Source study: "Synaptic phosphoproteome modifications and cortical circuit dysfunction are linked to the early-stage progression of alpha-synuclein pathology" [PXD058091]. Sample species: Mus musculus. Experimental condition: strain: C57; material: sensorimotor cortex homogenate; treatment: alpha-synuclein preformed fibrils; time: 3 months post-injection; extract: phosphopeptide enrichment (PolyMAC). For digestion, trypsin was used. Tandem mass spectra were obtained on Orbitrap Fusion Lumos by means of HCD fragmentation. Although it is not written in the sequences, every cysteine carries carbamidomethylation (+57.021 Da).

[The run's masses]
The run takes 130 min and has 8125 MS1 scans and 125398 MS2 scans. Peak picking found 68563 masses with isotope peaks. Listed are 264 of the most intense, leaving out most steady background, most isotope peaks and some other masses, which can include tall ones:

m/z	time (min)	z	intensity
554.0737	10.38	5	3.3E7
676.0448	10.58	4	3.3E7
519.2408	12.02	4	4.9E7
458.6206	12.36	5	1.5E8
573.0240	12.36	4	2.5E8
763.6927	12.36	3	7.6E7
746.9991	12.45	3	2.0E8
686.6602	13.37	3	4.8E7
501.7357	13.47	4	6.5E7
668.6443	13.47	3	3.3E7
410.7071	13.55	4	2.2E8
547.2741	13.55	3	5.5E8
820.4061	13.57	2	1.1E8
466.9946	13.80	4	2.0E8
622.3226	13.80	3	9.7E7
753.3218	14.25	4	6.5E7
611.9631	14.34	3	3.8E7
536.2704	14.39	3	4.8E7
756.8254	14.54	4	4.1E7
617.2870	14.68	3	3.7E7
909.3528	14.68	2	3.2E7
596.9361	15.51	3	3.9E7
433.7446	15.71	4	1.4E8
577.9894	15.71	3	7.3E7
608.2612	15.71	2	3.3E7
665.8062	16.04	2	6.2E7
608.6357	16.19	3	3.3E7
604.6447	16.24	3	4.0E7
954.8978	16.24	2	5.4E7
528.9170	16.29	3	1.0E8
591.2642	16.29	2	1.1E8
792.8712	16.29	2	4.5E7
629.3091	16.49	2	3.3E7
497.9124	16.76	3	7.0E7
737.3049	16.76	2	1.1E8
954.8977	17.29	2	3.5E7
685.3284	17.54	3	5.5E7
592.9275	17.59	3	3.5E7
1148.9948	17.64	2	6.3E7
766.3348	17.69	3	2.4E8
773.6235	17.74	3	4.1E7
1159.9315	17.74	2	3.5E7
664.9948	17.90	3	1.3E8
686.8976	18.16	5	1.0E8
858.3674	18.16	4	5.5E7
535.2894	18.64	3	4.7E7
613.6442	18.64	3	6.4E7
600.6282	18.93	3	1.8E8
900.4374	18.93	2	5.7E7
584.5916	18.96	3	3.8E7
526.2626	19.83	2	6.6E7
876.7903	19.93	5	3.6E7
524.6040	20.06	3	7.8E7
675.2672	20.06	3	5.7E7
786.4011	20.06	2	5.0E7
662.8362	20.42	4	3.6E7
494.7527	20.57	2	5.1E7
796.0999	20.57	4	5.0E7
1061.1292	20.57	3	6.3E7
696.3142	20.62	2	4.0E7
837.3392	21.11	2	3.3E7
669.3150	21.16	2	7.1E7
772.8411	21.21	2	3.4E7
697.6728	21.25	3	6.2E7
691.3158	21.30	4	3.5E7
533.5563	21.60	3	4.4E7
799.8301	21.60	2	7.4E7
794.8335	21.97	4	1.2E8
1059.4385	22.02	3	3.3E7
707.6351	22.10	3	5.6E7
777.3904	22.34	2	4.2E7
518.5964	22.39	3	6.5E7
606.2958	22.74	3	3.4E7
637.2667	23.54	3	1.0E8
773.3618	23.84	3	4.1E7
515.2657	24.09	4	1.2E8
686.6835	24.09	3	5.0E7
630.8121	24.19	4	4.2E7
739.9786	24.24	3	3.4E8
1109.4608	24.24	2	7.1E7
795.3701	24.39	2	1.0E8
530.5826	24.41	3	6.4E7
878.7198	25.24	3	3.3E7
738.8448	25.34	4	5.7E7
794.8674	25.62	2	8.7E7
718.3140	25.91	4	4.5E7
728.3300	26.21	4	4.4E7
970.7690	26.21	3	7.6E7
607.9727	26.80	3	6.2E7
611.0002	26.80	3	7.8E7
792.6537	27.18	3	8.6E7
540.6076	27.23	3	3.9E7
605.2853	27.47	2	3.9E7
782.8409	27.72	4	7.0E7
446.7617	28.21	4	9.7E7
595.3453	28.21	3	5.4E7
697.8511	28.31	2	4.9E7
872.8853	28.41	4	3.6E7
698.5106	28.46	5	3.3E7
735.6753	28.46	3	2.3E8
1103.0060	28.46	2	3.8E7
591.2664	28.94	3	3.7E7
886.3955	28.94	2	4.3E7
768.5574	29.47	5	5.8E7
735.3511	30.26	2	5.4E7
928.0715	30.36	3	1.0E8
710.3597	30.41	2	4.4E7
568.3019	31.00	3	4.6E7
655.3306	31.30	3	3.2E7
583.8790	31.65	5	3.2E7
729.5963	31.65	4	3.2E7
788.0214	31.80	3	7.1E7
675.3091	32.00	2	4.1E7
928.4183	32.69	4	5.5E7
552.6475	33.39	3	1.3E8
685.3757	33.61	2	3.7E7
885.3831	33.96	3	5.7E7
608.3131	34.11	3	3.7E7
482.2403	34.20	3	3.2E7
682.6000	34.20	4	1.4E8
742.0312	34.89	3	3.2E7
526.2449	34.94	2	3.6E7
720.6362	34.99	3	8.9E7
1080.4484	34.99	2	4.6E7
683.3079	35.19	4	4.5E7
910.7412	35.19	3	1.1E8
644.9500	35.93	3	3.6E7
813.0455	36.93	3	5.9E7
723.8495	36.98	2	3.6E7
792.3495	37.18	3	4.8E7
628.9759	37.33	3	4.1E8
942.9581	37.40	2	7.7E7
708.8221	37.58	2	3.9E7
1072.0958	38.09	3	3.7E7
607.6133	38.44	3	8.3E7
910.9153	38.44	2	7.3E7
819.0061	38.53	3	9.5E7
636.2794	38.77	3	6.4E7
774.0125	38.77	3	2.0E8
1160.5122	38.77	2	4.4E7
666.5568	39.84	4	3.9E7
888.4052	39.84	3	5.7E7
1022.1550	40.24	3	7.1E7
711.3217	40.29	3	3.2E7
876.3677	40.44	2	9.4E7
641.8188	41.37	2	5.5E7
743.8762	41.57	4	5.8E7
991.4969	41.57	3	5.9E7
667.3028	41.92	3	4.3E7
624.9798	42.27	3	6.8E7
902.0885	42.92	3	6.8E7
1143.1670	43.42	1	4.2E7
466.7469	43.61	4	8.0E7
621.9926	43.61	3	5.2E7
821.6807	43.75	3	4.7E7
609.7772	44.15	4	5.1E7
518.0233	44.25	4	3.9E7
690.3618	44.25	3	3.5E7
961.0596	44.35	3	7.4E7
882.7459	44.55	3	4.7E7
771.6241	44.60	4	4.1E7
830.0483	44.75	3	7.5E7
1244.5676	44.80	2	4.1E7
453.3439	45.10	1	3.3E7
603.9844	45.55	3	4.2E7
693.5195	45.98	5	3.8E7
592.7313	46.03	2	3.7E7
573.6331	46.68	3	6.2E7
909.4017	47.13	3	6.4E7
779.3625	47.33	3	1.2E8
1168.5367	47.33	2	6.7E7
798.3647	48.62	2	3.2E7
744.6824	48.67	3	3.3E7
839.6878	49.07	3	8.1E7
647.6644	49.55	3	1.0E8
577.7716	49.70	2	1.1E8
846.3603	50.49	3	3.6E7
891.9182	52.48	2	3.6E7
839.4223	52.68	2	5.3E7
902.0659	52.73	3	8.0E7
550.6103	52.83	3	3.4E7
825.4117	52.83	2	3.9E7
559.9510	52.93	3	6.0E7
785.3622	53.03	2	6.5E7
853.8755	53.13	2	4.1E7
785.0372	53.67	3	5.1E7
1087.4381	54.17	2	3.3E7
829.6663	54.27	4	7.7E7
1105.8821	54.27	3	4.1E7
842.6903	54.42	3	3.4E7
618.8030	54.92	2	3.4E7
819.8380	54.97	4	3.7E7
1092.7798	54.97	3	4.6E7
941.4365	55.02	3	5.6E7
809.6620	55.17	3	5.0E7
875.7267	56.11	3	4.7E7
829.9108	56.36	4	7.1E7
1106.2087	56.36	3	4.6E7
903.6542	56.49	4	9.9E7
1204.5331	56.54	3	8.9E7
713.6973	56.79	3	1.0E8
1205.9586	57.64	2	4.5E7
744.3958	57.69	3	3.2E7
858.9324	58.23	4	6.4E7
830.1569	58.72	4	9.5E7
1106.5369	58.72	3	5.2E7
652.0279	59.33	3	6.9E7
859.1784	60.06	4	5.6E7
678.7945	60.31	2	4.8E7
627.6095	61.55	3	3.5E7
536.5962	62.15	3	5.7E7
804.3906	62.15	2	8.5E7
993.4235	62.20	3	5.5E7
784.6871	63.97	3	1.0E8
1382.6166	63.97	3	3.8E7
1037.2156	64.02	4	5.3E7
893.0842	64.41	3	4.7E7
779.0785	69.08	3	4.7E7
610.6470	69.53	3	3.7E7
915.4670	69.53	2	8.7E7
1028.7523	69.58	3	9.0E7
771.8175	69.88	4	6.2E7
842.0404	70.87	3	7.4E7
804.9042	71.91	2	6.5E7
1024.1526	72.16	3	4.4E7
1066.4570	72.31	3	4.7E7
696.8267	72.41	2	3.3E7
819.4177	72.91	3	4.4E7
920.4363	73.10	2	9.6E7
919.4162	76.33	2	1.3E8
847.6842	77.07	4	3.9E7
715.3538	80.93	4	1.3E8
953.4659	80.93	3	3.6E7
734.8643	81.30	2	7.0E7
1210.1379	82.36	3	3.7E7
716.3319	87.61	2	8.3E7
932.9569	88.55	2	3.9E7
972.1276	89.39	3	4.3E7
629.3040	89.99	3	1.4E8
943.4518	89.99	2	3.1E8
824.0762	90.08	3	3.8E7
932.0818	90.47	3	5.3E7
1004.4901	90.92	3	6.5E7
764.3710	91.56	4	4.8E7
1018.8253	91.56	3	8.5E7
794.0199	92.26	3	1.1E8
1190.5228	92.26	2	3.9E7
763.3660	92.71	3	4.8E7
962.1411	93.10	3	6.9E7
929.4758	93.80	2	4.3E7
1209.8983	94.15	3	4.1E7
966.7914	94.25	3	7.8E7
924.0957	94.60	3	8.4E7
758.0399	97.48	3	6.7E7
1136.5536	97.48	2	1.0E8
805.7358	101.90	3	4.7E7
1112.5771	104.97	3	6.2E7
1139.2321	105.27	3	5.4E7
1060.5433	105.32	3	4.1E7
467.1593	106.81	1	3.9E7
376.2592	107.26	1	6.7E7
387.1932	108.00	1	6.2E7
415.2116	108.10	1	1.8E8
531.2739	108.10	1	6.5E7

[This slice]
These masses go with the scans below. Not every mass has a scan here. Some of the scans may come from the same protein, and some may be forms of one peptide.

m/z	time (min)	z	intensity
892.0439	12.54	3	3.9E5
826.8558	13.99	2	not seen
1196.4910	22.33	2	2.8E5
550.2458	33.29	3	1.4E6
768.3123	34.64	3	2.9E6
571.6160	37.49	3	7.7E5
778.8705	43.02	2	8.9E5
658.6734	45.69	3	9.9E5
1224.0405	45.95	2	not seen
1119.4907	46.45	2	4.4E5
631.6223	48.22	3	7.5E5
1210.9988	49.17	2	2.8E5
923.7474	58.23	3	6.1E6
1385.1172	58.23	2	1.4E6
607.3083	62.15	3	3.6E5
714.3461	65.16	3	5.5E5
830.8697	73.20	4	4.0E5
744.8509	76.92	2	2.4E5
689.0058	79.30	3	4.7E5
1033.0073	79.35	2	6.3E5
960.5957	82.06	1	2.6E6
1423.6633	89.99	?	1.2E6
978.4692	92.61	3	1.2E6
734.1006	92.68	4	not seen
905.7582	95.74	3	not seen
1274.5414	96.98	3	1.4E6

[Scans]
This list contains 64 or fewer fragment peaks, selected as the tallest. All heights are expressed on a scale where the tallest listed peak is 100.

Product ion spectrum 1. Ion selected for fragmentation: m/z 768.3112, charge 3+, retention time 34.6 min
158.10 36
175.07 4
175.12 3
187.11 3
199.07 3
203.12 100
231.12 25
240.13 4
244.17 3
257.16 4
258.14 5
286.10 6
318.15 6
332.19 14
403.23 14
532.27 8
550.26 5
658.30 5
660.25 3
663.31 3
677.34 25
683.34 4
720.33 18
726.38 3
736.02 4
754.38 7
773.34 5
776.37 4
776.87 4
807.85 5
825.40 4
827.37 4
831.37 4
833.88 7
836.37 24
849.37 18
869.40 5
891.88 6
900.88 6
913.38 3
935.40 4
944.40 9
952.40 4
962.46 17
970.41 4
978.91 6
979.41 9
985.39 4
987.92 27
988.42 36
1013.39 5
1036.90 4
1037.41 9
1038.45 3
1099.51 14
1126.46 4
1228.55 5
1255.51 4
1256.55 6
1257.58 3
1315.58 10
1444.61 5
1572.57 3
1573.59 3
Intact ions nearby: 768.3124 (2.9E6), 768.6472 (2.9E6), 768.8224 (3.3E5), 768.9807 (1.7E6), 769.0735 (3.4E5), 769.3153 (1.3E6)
Ranked matches: {"MVSSEGS(+79.97)TESEHLEGMEAGQK": "probable"}
Protein: Liprin-alpha-2 (Ppfia2, Q8BSS9)
Interpreted peaks: {"175.07": "internal SS", "187.11": "internal VS", "203.12": "a(2)", "231.12": "b(2)", "257.16": "y(2)-H2O", "258.14": "y(2)-NH3", "318.15": "b(3)", "332.19": "y(3)", "403.23": "y(4)", "532.27": "y(5)", "550.26": "y(10)^2", "658.30": "y(12)^2", "663.31": "y(6)", "720.33": "y(7)", "773.34": "y(14)^2", "807.85": "y(15)-H3PO4^2", "831.37": "y(8)-H2O", "836.37": "y(16)-H3PO4^2", "849.37": "y(8)", "900.88": "y(17)-H3PO4^2", "944.40": "y(18)-H3PO4^2", "962.46": "y(9)", "987.92": "y(19)-H3PO4^2", "988.42": "y(19)-H3PO4^2 isotope", "1036.90": "y(19)^2", "1099.51": "y(10)", "1228.55": "y(11)", "1315.58": "y(12)"}

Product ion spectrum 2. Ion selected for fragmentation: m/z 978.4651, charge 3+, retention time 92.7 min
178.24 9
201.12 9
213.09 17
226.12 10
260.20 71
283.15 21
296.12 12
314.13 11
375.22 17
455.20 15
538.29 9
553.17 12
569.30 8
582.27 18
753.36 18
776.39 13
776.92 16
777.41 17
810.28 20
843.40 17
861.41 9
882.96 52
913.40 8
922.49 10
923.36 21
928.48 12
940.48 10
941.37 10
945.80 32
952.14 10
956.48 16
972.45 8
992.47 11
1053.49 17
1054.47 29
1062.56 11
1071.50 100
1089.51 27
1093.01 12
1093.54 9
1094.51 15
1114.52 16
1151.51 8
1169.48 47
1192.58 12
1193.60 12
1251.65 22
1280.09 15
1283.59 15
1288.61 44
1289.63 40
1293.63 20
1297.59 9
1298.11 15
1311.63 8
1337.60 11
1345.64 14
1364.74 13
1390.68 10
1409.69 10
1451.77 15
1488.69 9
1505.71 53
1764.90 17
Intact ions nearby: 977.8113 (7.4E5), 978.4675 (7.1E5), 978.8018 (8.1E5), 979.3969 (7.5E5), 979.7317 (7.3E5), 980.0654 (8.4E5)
Ranked matches: {"RGS(+79.97)GDTSSLIDPDTSLSELRDIYDLK": "confident"}
Protein: Leucine-rich repeat flightless-interacting protein 2 (Lrrfip2, A0A668KLE1)
Interpreted peaks: {"201.12": "internal SL", "213.09": "internal DP", "260.20": "y(2)", "283.15": "b(3)-H3PO4", "296.12": "internal PDT-H2O", "314.13": "internal PDT", "375.22": "y(3)", "455.20": "b(5)-H3PO4", "538.29": "y(4)", "553.17": "b(5)", "776.92": "y(13)^2", "810.28": "b(8)-H2O", "843.40": "b(9)-H3PO4", "882.96": "y(15)^2", "922.49": "y(7)", "923.36": "b(9)-H2O", "940.48": "y(16)^2", "941.37": "b(9)", "945.80": "precursor-H3PO4^3", "956.48": "b(10)-H3PO4", "972.45": "precursor-H2O^3", "1054.47": "b(10)", "1071.50": "b(11)-H3PO4", "1093.01": "b(21)-H3PO4^2", "1169.48": "b(11)", "1251.65": "y(10)", "1280.09": "b(23)^2", "1283.59": "b(13)-H3PO4", "1288.61": "b(24)-H3PO4^2", "1311.63": "y(24)-H3PO4^2", "1337.60": "b(24)^2", "1364.74": "y(11)", "1451.77": "y(12)", "1764.90": "y(15)"}

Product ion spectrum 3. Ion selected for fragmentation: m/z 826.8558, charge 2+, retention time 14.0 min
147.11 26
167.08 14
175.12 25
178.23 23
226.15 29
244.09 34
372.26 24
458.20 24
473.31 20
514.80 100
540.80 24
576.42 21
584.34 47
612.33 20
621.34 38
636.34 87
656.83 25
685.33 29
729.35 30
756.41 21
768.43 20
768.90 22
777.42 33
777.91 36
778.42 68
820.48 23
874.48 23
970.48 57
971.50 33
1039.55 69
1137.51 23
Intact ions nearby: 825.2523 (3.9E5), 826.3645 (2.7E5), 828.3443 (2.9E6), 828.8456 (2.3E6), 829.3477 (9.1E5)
Ranked matches: no confident match

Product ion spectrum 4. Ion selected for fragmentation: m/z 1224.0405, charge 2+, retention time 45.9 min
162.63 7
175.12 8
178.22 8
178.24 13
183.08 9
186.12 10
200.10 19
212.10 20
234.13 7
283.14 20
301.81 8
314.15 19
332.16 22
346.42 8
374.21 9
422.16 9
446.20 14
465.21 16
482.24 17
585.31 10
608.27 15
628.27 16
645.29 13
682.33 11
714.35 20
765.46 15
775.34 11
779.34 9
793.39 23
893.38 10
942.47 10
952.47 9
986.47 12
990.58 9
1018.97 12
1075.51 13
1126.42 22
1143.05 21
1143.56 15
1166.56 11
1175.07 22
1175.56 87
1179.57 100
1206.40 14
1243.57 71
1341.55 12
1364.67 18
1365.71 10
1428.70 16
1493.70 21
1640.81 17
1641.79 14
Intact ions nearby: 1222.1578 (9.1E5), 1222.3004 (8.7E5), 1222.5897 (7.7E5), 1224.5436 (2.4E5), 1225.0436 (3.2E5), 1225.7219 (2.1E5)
Ranked matches: {"AQNPAYFEGKPAS(+79.97)LDEGAM(+15.99)AGAR": "probable"}
Protein: IQ motif and SEC7 domain-containing protein 2 (Iqsec2, Q5DU25)
Interpreted peaks: {"175.12": "y(1)", "183.08": "b(2)-NH3", "200.10": "b(2)", "283.14": "internal NPA", "314.15": "b(3)", "332.16": "internal PAY", "374.21": "y(4)", "446.20": "internal NPAY", "465.21": "b(5)-NH3", "482.24": "b(5)", "585.31": "y(7)-CH4SO", "608.27": "internal PAYFE", "628.27": "b(6)-NH3", "645.29": "b(6)", "714.35": "y(8)-CH4SO", "775.34": "b(7)-NH3", "893.38": "y(9)", "1075.51": "y(21)-H3PO4^2", "1243.57": "y(13)-H3PO4", "1341.55": "y(13)", "1428.70": "y(15)-H3PO4"}

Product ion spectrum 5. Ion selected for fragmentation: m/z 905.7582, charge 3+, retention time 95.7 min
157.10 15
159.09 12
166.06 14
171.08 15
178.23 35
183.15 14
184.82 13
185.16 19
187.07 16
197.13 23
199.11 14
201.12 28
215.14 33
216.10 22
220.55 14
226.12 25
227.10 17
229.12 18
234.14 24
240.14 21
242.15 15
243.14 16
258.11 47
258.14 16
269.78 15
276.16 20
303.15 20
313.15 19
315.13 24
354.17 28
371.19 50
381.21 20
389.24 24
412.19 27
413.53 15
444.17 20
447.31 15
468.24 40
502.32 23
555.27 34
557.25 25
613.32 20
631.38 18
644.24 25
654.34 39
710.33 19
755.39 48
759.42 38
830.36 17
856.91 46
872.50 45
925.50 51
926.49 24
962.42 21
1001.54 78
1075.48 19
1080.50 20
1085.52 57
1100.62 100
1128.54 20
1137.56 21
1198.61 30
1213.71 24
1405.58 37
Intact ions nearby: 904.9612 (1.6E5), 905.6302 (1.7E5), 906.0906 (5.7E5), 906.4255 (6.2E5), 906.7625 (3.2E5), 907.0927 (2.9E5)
Ranked matches: {"LSN(+0.98)GSIDS(+79.97)TDDTSQIVELQELLEK": "possible", "LSNGSIDSTDDTS(+79.97)QIVELQELLEK with an M+1 precursor": "unlikely", "LSNGS(+79.97)IDSTDDTSQIVELQELLEK with an M+1 precursor": "unlikely", "LSNGSIDS(+79.97)TDDTSQIVELQELLEK with an M+1 precursor": "unlikely"}
Protein: Liprin-alpha-2 (Ppfia2, Q8BSS9), if the peptide is right
Interpreted peaks for the leading candidate: {"201.12": "b(2)", "258.14": "y(2)-H2O", "276.16": "y(2)", "371.19": "internal ELQ", "389.24": "y(3)", "502.32": "y(4)", "555.27": "b(6)-H2O", "631.38": "y(5)", "759.42": "y(6)", "872.50": "y(7)", "1001.54": "y(8)", "1100.62": "y(9)", "1128.54": "y(19)^2", "1213.71": "y(10)"}

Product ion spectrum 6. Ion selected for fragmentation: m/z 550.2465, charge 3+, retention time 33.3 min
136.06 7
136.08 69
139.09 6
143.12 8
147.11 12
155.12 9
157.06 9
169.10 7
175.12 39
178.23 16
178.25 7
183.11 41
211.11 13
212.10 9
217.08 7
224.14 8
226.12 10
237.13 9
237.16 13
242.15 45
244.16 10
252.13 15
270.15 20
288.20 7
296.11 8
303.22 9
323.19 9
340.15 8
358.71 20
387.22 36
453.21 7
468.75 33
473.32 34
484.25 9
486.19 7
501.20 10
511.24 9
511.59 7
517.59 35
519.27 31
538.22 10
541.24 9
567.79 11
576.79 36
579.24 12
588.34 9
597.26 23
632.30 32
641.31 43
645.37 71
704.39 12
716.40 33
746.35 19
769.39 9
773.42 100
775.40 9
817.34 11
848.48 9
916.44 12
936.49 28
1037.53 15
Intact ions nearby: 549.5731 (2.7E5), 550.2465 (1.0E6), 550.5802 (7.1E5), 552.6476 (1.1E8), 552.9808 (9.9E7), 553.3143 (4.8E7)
Ranked matches: {"SS(+79.97)LEDTYGAGDGLKR": "possible", "S(+79.97)SLEDTYGAGDGLKR": "possible"}
Positional isomers that this scan does not fully resolve.
Protein: IQ motif and SEC7 domain-containing protein 2 (Iqsec2, Q5DU25)
Interpreted peaks for the leading candidate: {"136.08": "imm(Y)", "157.06": "b(2)-H3PO4", "175.12": "y(1)", "217.08": "internal DT", "237.16": "y(4)^2", "270.15": "b(3)-H3PO4", "303.22": "y(2)", "323.19": "y(6)^2", "358.71": "y(7)^2", "387.22": "y(8)^2", "468.75": "y(9)^2", "473.32": "y(4)", "517.59": "precursor-H3PO4^3", "519.27": "y(10)^2", "576.79": "y(11)^2", "588.34": "y(5)", "632.30": "y(12)-H2O^2", "641.31": "y(12)^2", "645.37": "y(6)", "716.40": "y(7)", "773.42": "y(8)", "936.49": "y(9)", "1037.53": "y(10)"}

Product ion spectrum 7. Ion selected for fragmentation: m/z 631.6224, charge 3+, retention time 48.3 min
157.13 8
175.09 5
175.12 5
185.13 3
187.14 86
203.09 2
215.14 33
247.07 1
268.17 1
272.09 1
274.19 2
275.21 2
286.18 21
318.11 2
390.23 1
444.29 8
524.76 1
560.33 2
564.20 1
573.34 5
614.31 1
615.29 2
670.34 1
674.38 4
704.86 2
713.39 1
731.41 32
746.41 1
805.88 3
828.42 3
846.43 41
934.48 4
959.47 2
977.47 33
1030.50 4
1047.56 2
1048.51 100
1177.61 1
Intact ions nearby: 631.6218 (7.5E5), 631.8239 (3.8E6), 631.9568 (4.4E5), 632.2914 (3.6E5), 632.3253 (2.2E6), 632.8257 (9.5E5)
Ranked matches: {"ALSDS(+79.97)YELSTDLQDKK": "likely", "ALS(+79.97)DSYELSTDLQDKK": "unlikely"}
Positional isomers that this scan does not fully resolve.
Protein: IQ motif and SEC7 domain-containing protein 2 (Iqsec2, Q5DU25)
Interpreted peaks for the leading candidate: {"157.13": "a(2)", "185.13": "b(2)", "275.21": "y(2)", "390.23": "y(3)", "670.34": "y(11)^2", "704.86": "y(12)-H3PO4^2", "746.41": "y(6)", "805.88": "y(14)-H3PO4^2", "934.48": "y(8)", "1047.56": "y(9)"}

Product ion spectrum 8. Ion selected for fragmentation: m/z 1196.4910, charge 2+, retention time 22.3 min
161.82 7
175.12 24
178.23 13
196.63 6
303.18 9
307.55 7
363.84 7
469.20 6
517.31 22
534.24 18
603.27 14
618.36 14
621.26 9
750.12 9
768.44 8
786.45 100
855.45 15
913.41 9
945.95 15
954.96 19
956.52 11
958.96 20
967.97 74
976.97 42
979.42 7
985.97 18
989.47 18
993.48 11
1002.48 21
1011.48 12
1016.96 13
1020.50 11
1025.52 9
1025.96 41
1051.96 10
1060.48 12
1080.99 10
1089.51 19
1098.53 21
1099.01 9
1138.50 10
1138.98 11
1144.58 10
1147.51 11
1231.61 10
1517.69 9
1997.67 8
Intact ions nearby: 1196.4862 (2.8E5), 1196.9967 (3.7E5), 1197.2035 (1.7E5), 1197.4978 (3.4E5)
Ranked matches: {"SSS(+79.97)PGAGGGHSTSTSTS(+79.97)PATTLQR": "probable"}
Protein: IQ motif and SEC7 domain-containing protein 2 (Iqsec2, Q5DU25)
Interpreted peaks: {"175.12": "y(1)", "303.18": "y(2)", "469.20": "b(6)-H3PO4", "517.31": "y(4)", "618.36": "y(5)", "768.44": "y(7)-H2O", "786.45": "y(7)", "913.41": "y(18)^2", "956.52": "y(9)-H3PO4", "976.97": "y(21)-H3PO4^2", "1016.96": "y(21)-H2O^2", "1025.96": "y(21)^2", "1060.48": "y(22)-H3PO4^2", "1144.58": "y(11)-H3PO4", "1147.51": "precursor-H3PO4^2", "1231.61": "y(12)-H3PO4", "1517.69": "y(14)"}

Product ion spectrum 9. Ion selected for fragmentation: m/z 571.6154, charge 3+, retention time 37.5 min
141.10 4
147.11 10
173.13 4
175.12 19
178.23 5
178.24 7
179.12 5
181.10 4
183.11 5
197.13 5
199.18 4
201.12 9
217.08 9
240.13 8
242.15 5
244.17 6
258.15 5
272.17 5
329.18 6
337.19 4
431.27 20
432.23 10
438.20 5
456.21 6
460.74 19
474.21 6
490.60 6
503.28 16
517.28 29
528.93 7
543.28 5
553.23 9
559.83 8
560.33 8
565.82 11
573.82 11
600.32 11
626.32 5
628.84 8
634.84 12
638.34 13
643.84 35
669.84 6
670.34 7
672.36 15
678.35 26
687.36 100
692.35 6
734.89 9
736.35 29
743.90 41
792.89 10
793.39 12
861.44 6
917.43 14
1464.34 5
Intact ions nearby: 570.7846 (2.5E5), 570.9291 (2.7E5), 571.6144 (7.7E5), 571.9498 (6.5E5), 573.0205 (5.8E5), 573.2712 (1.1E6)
Ranked matches: {"GALSSS(+79.97)LRDLSDAGKR": "probable"}
Protein: IQ motif and SEC7 domain-containing protein 2 (Iqsec2, Q5DU25)
Interpreted peaks: {"173.13": "internal LS-CO", "175.12": "y(1)", "183.11": "internal LS-H2O", "201.12": "internal LS", "242.15": "b(3)", "329.18": "b(4)", "431.27": "y(4)", "528.93": "y(14)^3", "565.82": "y(10)^2", "600.32": "y(11)-H3PO4^2", "643.84": "y(12)-H3PO4^2", "687.36": "y(13)-H3PO4^2", "736.35": "y(13)^2", "743.90": "y(14)-H3PO4^2", "792.89": "y(14)^2", "793.39": "y(14)^2 isotope", "861.44": "y(8)"}

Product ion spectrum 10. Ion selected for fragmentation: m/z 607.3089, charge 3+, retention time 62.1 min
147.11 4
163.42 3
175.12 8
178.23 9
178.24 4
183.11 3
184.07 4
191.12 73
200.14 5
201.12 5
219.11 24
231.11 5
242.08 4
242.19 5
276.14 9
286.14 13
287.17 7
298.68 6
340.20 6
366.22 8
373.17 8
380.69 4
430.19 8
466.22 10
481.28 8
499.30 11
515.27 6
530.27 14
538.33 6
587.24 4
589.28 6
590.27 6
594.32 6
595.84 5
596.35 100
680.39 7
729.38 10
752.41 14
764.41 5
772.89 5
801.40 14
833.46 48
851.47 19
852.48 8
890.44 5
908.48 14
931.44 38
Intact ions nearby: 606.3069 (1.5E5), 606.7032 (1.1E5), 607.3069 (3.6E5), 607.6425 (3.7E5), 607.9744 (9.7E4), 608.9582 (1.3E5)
Ranked matches: {"AFGSGIDIKPGT(+79.97)PPIGGR": "confident"}
Protein: Protein PRRC2C (Prrc2c, Q3TLH4)
Interpreted peaks: {"175.12": "y(1)", "191.12": "a(2)", "219.11": "b(2)", "242.19": "internal IK", "276.14": "b(3)", "286.14": "internal GID", "298.68": "y(6)^2", "340.20": "y(7)-H3PO4^2", "373.17": "internal SGID", "466.22": "y(9)^2", "481.28": "y(10)-H3PO4^2", "499.30": "y(5)", "530.27": "y(10)^2", "596.35": "y(6)", "680.39": "y(14)-H3PO4^2", "729.38": "y(14)^2", "752.41": "y(16)-H3PO4^2", "772.89": "y(15)^2", "801.40": "y(16)^2", "833.46": "y(9)-H3PO4", "931.44": "y(9)"}

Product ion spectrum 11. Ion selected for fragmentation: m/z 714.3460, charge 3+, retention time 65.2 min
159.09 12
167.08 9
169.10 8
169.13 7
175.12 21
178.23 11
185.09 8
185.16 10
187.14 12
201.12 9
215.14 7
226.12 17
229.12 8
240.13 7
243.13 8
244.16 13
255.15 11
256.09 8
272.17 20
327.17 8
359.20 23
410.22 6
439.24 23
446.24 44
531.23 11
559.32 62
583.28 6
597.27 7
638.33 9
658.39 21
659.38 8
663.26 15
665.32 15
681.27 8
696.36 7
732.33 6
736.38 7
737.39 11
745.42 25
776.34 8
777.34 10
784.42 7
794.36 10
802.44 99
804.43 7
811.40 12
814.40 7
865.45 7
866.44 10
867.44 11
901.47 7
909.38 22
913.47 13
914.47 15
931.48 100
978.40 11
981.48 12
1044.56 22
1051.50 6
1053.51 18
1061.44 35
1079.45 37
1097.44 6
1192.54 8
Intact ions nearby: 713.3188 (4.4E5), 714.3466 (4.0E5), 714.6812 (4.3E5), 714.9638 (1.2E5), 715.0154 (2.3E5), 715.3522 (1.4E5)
Ranked matches: {"RNS(+79.97)VGSLDSTIEGSVISSPR": "confident"}
Protein: IQ motif and SEC7 domain-containing protein 2 (Iqsec2, Q5DU25)
Interpreted peaks: {"167.08": "internal SP-H2O", "175.12": "y(1)", "185.09": "internal SP", "187.14": "internal TI-CO", "201.12": "internal SL", "215.14": "internal TI", "229.12": "internal LD", "243.13": "internal IE", "255.15": "y(2)-NH3", "272.17": "y(2)", "359.20": "y(3)", "439.24": "b(4)-H3PO4", "446.24": "y(4)", "559.32": "y(5)", "658.39": "y(6)", "663.26": "b(6)-H2O", "681.27": "b(6)", "745.42": "y(7)", "776.34": "b(7)-H2O", "784.42": "y(8)-H2O", "802.44": "y(8)", "811.40": "b(8)-H3PO4", "909.38": "b(8)", "913.47": "y(9)-H2O", "914.47": "y(9)-H2O isotope", "931.48": "y(9)", "978.40": "b(9)-H2O", "1044.56": "y(10)", "1079.45": "b(10)-H2O", "1192.54": "b(11)-H2O"}

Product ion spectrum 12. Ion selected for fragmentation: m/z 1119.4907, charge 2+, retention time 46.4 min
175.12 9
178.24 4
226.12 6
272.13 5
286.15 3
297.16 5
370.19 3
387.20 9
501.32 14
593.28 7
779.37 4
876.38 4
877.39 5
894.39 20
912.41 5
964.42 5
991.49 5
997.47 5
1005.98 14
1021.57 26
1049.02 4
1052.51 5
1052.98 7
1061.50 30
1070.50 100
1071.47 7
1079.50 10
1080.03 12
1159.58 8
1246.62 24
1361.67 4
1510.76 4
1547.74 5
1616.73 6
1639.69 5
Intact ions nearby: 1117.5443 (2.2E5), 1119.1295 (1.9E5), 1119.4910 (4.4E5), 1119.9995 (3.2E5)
Ranked matches: {"ETRHS(+79.97)WDSPAFNNDVVQR": "probable"}
Protein: IQ motif and SEC7 domain-containing protein 2 (Iqsec2, Q5DU25)
Interpreted peaks: {"175.12": "y(1)", "286.15": "y(2)-NH3", "387.20": "b(3)", "501.32": "y(4)", "593.28": "b(5)-H3PO4", "779.37": "b(6)-H3PO4", "877.39": "y(15)-H3PO4^2", "894.39": "b(7)-H3PO4", "991.49": "y(8)", "1005.98": "y(17)-H3PO4^2", "1070.50": "precursor-H3PO4^2", "1159.58": "y(10)", "1246.62": "y(11)", "1361.67": "y(12)", "1547.74": "y(13)", "1616.73": "y(14)-H3PO4", "1639.69": "b(14)-H3PO4"}

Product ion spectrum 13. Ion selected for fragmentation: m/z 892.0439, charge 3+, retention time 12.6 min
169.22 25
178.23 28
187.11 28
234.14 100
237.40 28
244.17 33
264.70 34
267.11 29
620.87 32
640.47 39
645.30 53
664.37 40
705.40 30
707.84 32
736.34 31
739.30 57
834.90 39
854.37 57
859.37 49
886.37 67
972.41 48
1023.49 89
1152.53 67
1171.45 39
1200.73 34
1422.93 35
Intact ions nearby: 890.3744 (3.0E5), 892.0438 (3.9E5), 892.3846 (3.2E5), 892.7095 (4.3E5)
Ranked matches: {"QRGS(+79.97)ETDTDSEVHESASDKDSVSK": "unlikely", "QRGSET(+79.97)DTDSEVHESASDKDSVSK": "unlikely", "QRGSETDTDS(+79.97)EVHESASDKDSVSK": "unlikely", "QRGSETDT(+79.97)DSEVHESASDKDSVSK": "unlikely"}
Positional isomers that this scan does not fully resolve.
Protein: Protein PRRC2C (Prrc2c, Q3TLH4)
Interpreted peaks for the leading candidate: {"234.14": "y(2)", "645.30": "y(12)^2", "859.37": "precursor-H3PO4^3", "886.37": "precursor-NH3^3", "972.41": "b(9)-H3PO4", "1023.49": "y(10)", "1152.53": "y(11)", "1171.45": "b(21)^2"}

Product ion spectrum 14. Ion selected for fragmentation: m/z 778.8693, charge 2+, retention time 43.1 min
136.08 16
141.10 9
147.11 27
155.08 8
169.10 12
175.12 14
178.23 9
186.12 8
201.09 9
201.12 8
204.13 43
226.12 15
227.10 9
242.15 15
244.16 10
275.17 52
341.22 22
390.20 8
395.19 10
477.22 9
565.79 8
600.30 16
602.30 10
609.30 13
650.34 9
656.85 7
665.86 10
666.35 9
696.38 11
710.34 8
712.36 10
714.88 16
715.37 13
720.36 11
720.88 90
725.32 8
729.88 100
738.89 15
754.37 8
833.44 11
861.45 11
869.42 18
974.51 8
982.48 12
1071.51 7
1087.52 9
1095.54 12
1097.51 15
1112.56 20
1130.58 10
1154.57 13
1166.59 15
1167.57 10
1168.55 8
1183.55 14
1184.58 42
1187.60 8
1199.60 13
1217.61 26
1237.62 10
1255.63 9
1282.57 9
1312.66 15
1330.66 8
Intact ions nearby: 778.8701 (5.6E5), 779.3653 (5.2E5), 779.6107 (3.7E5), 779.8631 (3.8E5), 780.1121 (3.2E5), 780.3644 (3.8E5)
Ranked matches: {"GALSSS(+79.97)LRDLSDAGK": "possible", "GALSS(+79.97)SLRDLSDAGK": "possible"}
Positional isomers that this scan does not fully resolve.
Protein: IQ motif and SEC7 domain-containing protein 2 (Iqsec2, Q5DU25)
Interpreted peaks for the leading candidate: {"147.11": "y(1)", "186.12": "y(2)-H2O", "201.12": "internal LS", "204.13": "y(2)", "242.15": "b(3)", "275.17": "y(3)", "390.20": "y(4)", "477.22": "y(5)", "565.79": "y(11)-H3PO4^2", "609.30": "y(12)-H3PO4^2", "665.86": "y(13)-H3PO4^2", "729.88": "precursor-H3PO4^2", "861.45": "y(8)", "1130.58": "y(11)-H3PO4", "1184.58": "b(12)-H3PO4", "1217.61": "y(12)-H3PO4", "1255.63": "b(13)-H3PO4", "1282.57": "b(12)", "1312.66": "b(14)-H3PO4"}

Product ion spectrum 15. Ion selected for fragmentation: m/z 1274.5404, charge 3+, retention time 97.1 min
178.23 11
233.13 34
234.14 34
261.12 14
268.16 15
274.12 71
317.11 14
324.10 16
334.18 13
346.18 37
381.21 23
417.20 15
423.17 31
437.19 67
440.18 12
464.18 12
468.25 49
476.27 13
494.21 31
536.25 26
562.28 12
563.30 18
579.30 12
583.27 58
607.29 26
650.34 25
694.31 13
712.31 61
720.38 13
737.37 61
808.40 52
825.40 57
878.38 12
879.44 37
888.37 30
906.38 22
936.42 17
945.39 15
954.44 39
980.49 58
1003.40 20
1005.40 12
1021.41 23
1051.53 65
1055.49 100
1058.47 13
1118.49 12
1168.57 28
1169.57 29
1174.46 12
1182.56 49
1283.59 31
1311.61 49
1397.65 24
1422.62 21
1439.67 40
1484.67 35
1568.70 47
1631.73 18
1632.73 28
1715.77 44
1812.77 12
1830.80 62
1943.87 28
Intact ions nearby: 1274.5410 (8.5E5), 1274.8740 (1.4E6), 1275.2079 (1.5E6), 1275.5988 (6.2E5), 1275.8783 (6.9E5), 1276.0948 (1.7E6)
Ranked matches: {"GLPYGGS(+79.97)CGGGIDGGGSSVTTSGEFSNDITELEDSFSK": "unlikely", "GLPYGGSCGGGIDGGGSSVTTS(+79.97)GEFSNDITELEDSFSK": "unlikely", "GLPYGGSCGGGIDGGGSS(+79.97)VTTSGEFSNDITELEDSFSK": "unlikely", "GLPYGGSCGGGIDGGGSSVTT(+79.97)SGEFSNDITELEDSFSK": "unlikely"}
Positional isomers that this scan does not fully resolve.
Protein: IQ motif and SEC7 domain-containing protein 2 (Iqsec2, Q5DU25), if the peptide is right
Interpreted peaks for the leading candidate: {"234.14": "y(2)", "268.16": "b(3)", "317.11": "internal SND", "381.21": "y(3)", "464.18": "internal FSND", "468.25": "y(4)", "583.27": "y(5)", "694.31": "y(6)-H2O", "712.31": "y(6)", "825.40": "y(7)", "888.37": "b(10)-H3PO4", "936.42": "y(8)-H2O", "945.39": "b(11)-H3PO4", "954.44": "y(8)", "1055.49": "y(9)", "1058.47": "b(12)-H3PO4", "1168.57": "y(10)", "1169.57": "y(10) isotope", "1283.59": "y(11)", "1397.65": "y(12)", "1484.67": "y(13)", "1631.73": "y(14)", "1632.73": "y(14) isotope"}

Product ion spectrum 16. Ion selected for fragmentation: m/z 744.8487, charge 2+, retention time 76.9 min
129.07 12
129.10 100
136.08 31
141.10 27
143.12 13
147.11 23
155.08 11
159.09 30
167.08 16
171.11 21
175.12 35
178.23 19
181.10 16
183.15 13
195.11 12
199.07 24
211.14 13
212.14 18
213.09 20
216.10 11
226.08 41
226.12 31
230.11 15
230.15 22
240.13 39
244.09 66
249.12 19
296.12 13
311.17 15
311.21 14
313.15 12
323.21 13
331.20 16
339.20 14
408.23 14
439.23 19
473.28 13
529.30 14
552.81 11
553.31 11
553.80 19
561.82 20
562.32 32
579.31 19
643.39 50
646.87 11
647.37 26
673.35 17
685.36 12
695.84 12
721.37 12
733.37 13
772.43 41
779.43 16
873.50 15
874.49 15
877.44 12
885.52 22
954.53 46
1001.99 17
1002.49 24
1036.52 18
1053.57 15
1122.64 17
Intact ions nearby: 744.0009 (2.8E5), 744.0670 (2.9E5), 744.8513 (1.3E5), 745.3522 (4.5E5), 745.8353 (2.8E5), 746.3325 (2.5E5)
Ranked matches: {"VAS(+79.97)VS(+79.97)LEGLNLAR": "confident"}
Protein: Liprin-alpha-2 (Ppfia2, Q8BSS9)
Interpreted peaks: {"143.12": "a(2)", "171.11": "b(2)", "175.12": "y(1)", "240.13": "b(3)-H3PO4", "339.20": "b(4)-H3PO4", "473.28": "y(4)", "643.39": "y(6)", "772.43": "y(7)", "885.52": "y(8)", "954.53": "y(9)-H3PO4"}

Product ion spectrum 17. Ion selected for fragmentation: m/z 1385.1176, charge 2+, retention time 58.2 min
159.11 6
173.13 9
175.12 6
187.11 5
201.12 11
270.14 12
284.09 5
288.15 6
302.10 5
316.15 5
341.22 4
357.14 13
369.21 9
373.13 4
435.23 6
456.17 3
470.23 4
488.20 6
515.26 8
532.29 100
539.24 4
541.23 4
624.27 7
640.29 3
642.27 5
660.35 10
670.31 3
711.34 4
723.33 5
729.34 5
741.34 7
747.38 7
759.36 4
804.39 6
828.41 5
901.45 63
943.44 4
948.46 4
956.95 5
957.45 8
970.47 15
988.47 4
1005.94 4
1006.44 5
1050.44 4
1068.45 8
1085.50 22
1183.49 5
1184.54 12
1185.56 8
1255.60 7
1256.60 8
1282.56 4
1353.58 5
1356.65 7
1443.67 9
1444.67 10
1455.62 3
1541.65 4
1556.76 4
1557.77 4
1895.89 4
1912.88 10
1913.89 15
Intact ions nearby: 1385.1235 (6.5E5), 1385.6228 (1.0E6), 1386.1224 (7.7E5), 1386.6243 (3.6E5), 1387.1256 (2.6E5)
Ranked matches: {"TVSVEGDAPGSDLSTAVDS(+79.97)PGSQPPYR": "confident"}
Protein: a variant or close relative of IQ motif and SEC7 domain-containing protein 2 (Iqsec2, Q5DU25)
Interpreted peaks: {"159.11": "internal VS-CO", "173.13": "a(2)", "175.12": "y(1)", "187.11": "internal VS", "201.12": "b(2)", "270.14": "b(3)-H2O", "284.09": "internal EGD-H2O", "288.15": "b(3)", "302.10": "internal EGD", "316.15": "internal SVE", "357.14": "internal PGSD", "369.21": "b(4)-H2O", "373.13": "internal EGDA", "435.23": "y(3)", "515.26": "y(4)-NH3", "532.29": "y(4)", "660.35": "y(5)", "670.31": "b(7)-H2O", "741.34": "b(8)-H2O", "747.38": "y(6)", "901.45": "y(8)", "956.95": "y(19)-H3PO4^2", "957.45": "y(19)-H3PO4^2 isotope", "970.47": "y(9)-H3PO4", "1005.94": "y(19)^2", "1006.44": "y(19)^2 isotope", "1050.44": "y(9)-H2O", "1068.45": "y(9)", "1085.50": "y(10)-H3PO4", "1255.60": "y(12)-H3PO4", "1256.60": "y(12)-H3PO4 isotope", "1353.58": "y(12)", "1356.65": "y(13)-H3PO4", "1541.65": "y(14)", "1556.76": "y(15)-H3PO4", "1557.77": "y(15)-H3PO4 isotope"}

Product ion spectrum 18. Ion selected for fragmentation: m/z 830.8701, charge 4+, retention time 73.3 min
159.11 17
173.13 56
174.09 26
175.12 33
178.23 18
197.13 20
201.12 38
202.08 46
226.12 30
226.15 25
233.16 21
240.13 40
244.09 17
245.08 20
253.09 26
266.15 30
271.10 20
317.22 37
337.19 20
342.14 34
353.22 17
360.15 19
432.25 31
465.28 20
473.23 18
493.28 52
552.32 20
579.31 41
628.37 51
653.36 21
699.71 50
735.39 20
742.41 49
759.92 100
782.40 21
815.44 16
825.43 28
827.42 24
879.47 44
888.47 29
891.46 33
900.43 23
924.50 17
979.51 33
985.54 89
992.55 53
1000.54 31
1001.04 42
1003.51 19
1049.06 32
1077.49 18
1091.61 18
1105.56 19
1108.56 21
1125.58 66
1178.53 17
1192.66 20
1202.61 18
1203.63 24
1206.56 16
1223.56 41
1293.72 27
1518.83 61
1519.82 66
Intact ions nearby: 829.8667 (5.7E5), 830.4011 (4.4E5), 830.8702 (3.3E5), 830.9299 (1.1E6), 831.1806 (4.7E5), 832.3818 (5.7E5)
Ranked matches: {"SLAES(+79.97)IDEALNCHPSGPMSEEPGSAQLEKR with an M+1 precursor": "possible", "SLAES(+79.97)IDEALN(+0.98)CHPSGPMSEEPGSAQLEKR": "unlikely"}
Deamidation and a 13C precursor both add about 1 Da.
Protein: IQ motif and SEC7 domain-containing protein 2 (Iqsec2, Q5DU25), if the peptide is right
Interpreted peaks for the leading candidate: {"173.13": "a(2)", "175.12": "y(1)", "201.12": "b(2)", "493.28": "y(9)^2", "888.47": "y(8)", "900.43": "y(17)^2", "985.54": "y(9)"}

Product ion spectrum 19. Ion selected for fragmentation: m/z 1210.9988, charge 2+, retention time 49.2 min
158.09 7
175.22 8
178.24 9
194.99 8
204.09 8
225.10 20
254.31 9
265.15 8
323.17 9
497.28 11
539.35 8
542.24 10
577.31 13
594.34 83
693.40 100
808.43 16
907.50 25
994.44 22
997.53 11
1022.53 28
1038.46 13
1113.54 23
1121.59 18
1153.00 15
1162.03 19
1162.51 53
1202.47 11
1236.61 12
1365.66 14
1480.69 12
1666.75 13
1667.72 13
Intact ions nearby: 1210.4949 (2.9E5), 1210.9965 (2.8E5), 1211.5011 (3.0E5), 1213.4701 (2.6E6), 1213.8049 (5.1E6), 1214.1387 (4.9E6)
Ranked matches: {"TFSHS(+79.97)DGEDEDVDVDVPGPAPR": "possible", "TFS(+79.97)HSDGEDEDVDVDVPGPAPR": "unlikely", "T(+79.97)FSHSDGEDEDVDVDVPGPAPR": "unlikely"}
Positional isomers that this scan does not fully resolve.
Protein: High affinity cAMP-specific and IBMX-insensitive 3',5'-cyclic phosphodiesterase 8A (Pde8a, O88502)
Interpreted peaks for the leading candidate: {"158.09": "y(1)-NH3", "225.10": "internal SH", "323.17": "internal PGPA", "497.28": "y(5)", "542.24": "b(5)-H3PO4", "577.31": "y(6)-NH3", "594.34": "y(6)", "693.40": "y(7)", "808.43": "y(8)", "907.50": "y(9)", "994.44": "y(19)-H3PO4^2", "1022.53": "y(10)", "1121.59": "y(11)", "1365.66": "y(13)", "1480.69": "y(14)", "1666.75": "y(16)"}

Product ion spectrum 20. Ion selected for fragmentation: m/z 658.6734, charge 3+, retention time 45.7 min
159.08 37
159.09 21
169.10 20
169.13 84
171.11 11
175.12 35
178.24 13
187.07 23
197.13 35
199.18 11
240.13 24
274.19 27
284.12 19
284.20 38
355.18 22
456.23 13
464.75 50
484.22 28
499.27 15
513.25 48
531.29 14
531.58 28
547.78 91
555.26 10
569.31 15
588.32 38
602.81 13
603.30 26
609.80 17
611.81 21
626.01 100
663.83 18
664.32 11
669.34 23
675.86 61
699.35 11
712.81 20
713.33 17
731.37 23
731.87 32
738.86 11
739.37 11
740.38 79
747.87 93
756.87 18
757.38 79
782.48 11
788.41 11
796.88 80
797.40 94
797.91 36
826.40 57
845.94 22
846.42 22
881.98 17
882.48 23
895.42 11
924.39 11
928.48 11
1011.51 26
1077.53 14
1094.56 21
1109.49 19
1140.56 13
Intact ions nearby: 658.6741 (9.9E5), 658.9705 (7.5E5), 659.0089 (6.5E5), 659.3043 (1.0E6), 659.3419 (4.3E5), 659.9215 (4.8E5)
Ranked matches: {"LGIIEKQPS(+79.97)PEELRER": "confident"}
Protein: Protein PRRC2C (Prrc2c, Q3TLH4)
Interpreted peaks: {"171.11": "b(2)", "175.12": "y(1)", "284.20": "b(3)", "456.23": "y(7)-NH3^2", "464.75": "y(7)^2", "547.78": "y(9)-H3PO4^2", "611.81": "y(10)-H3PO4^2", "626.01": "precursor-H3PO4^3", "675.86": "y(11)-H3PO4^2", "740.38": "y(12)-H3PO4^2", "782.48": "b(7)", "881.98": "y(15)-H3PO4^2", "882.48": "y(15)-H3PO4^2 isotope", "928.48": "y(7)", "1094.56": "y(9)-H3PO4"}

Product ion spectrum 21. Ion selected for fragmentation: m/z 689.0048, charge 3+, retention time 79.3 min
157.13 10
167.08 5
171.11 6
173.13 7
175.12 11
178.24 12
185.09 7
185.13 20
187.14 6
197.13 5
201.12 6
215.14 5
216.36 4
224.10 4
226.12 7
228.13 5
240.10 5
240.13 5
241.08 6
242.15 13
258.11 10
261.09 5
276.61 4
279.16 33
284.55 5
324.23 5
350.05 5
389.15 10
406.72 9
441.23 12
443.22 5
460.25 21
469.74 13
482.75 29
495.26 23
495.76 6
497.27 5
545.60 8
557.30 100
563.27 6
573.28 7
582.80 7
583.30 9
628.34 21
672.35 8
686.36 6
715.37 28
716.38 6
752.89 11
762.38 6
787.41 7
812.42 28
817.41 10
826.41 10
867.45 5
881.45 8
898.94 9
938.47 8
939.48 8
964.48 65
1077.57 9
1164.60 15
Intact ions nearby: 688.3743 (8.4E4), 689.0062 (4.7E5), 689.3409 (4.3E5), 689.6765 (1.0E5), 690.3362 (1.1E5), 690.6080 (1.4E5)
Ranked matches: {"LAIQEMVSLTS(+79.97)PSAPPTSR": "probable"}
Protein: Liprin-alpha-2 (Ppfia2, Q8BSS9)
Interpreted peaks: {"157.13": "a(2)", "167.08": "internal PS-H2O", "173.13": "internal SL-CO", "175.12": "y(1)", "185.09": "internal PS", "185.13": "b(2)", "187.14": "internal LT-CO", "197.13": "internal LT-H2O", "201.12": "internal SL", "215.14": "internal LT", "240.10": "internal QE-H2O", "242.15": "internal IQ", "258.11": "internal QE", "261.09": "internal EM", "279.16": "y(5)^2", "389.15": "internal QEM", "406.72": "y(8)^2", "441.23": "y(9)-H3PO4^2", "443.22": "y(4)-NH3", "460.25": "y(4)", "557.30": "y(5)", "628.34": "y(6)", "686.36": "b(6)", "715.37": "y(7)", "812.42": "y(8)", "881.45": "y(9)-H3PO4"}

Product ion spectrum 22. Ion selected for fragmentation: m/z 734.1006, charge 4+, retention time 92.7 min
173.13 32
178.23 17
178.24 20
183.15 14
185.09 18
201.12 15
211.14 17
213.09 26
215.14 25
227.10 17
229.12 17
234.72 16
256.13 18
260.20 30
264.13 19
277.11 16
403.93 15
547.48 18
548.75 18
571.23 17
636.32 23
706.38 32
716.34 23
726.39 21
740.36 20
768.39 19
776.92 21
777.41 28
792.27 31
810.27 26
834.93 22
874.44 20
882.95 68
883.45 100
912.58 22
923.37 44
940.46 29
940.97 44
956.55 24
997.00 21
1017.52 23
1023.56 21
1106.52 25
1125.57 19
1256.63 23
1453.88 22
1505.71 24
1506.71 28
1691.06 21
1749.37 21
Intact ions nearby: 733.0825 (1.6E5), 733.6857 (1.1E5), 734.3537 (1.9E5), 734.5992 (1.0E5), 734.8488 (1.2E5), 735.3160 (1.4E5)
Ranked matches: {"RGS(+79.97)GDTSSLIDPDTSLSELRDIYDLK": "unlikely", "RGSGDT(+79.97)SSLIDPDTSLSELRDIYDLK": "unlikely", "RGSGDTS(+79.97)SLIDPDTSLSELRDIYDLK": "unlikely", "RGSGDTSS(+79.97)LIDPDTSLSELRDIYDLK": "unlikely"}
Positional isomers that this scan does not fully resolve.
Protein: Leucine-rich repeat flightless-interacting protein 2 (Lrrfip2, A0A668KLE1), if the peptide is right
Interpreted peaks for the leading candidate: {"260.20": "y(2)", "726.39": "y(12)^2", "768.39": "y(13)-NH3^2", "776.92": "y(13)^2", "777.41": "y(13)^2 isotope", "810.27": "b(8)-H2O", "874.44": "y(15)-NH3^2", "882.95": "y(15)^2", "883.45": "y(15)^2 isotope", "923.37": "b(9)-H2O", "940.46": "y(16)^2", "940.97": "y(16)^2 isotope", "997.00": "y(17)^2"}

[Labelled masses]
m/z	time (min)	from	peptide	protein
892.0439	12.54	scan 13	QRGS(+79.97)ETDTDSEVHESASDKDSVSK (site uncertain)	Prrc2c
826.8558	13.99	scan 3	unknown	-
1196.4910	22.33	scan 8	SSS(+79.97)PGAGGGHSTSTSTS(+79.97)PATTLQR	Iqsec2
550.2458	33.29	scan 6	SS(+79.97)LEDTYGAGDGLKR (site uncertain)	Iqsec2
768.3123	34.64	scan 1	MVSSEGS(+79.97)TESEHLEGMEAGQK	Ppfia2
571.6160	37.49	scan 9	GALSSS(+79.97)LRDLSDAGKR	Iqsec2
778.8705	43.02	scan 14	GALSSS(+79.97)LRDLSDAGK (site uncertain)	Iqsec2
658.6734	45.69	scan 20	LGIIEKQPS(+79.97)PEELRER	Prrc2c
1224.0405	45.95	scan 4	AQNPAYFEGKPAS(+79.97)LDEGAM(+15.99)AGAR	Iqsec2
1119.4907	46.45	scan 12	ETRHS(+79.97)WDSPAFNNDVVQR	Iqsec2
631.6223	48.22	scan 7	ALSDS(+79.97)YELSTDLQDKK (site uncertain)	Iqsec2
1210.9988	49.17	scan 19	TFSHS(+79.97)DGEDEDVDVDVPGPAPR (site uncertain)	Pde8a
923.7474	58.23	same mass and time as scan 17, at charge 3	TVSVEGDAPGSDLSTAVDS(+79.97)PGSQPPYR	a variant or close relative of Iqsec2
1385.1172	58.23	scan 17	TVSVEGDAPGSDLSTAVDS(+79.97)PGSQPPYR	a variant or close relative of Iqsec2
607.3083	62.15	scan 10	AFGSGIDIKPGT(+79.97)PPIGGR	Prrc2c
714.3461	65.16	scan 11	RNS(+79.97)VGSLDSTIEGSVISSPR	Iqsec2
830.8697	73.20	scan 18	SLAES(+79.97)IDEALNCHPSGPMSEEPGSAQLEKR with an M+1 precursor (only a guess)	Iqsec2, if the peptide is right
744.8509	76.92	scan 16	VAS(+79.97)VS(+79.97)LEGLNLAR	Ppfia2
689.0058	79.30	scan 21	LAIQEMVSLTS(+79.97)PSAPPTSR	Ppfia2
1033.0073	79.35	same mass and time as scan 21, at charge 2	LAIQEMVSLTS(+79.97)PSAPPTSR	Ppfia2
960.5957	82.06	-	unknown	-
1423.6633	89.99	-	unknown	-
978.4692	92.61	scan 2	RGS(+79.97)GDTSSLIDPDTSLSELRDIYDLK	Lrrfip2
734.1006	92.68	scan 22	RGS(+79.97)GDTSSLIDPDTSLSELRDIYDLK (only a guess)	Lrrfip2, if the peptide is right
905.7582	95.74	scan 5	LSN(+0.98)GSIDS(+79.97)TDDTSQIVELQELLEK (uncertain)	Ppfia2, if the peptide is right
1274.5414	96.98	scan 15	GLPYGGS(+79.97)CGGGIDGGGSSVTTSGEFSNDITELEDSFSK (only a guess)	Iqsec2, if the peptide is right

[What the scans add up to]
- Scans 1, 16 and 21: 3 peptides of Liprin-alpha-2 (Ppfia2, Q8BSS9). These scans cover residues 230-250, 685-697 and 956-974 of its 1257 residues. Scan 5 may belong here too.
- Scans 4, 6, 7, 8, 9, 11, 12, 14 and 17: 9 peptides of IQ motif and SEC7 domain-containing protein 2 (Iqsec2, Q5DU25) or of its close relatives. Scans 15 and 18 may belong here too.
- Scans 10, 13 and 20: 3 peptides of Protein PRRC2C (Prrc2c, Q3TLH4). These scans cover residues 493-508, 1233-1256 and 2614-2631 of its 2846 residues.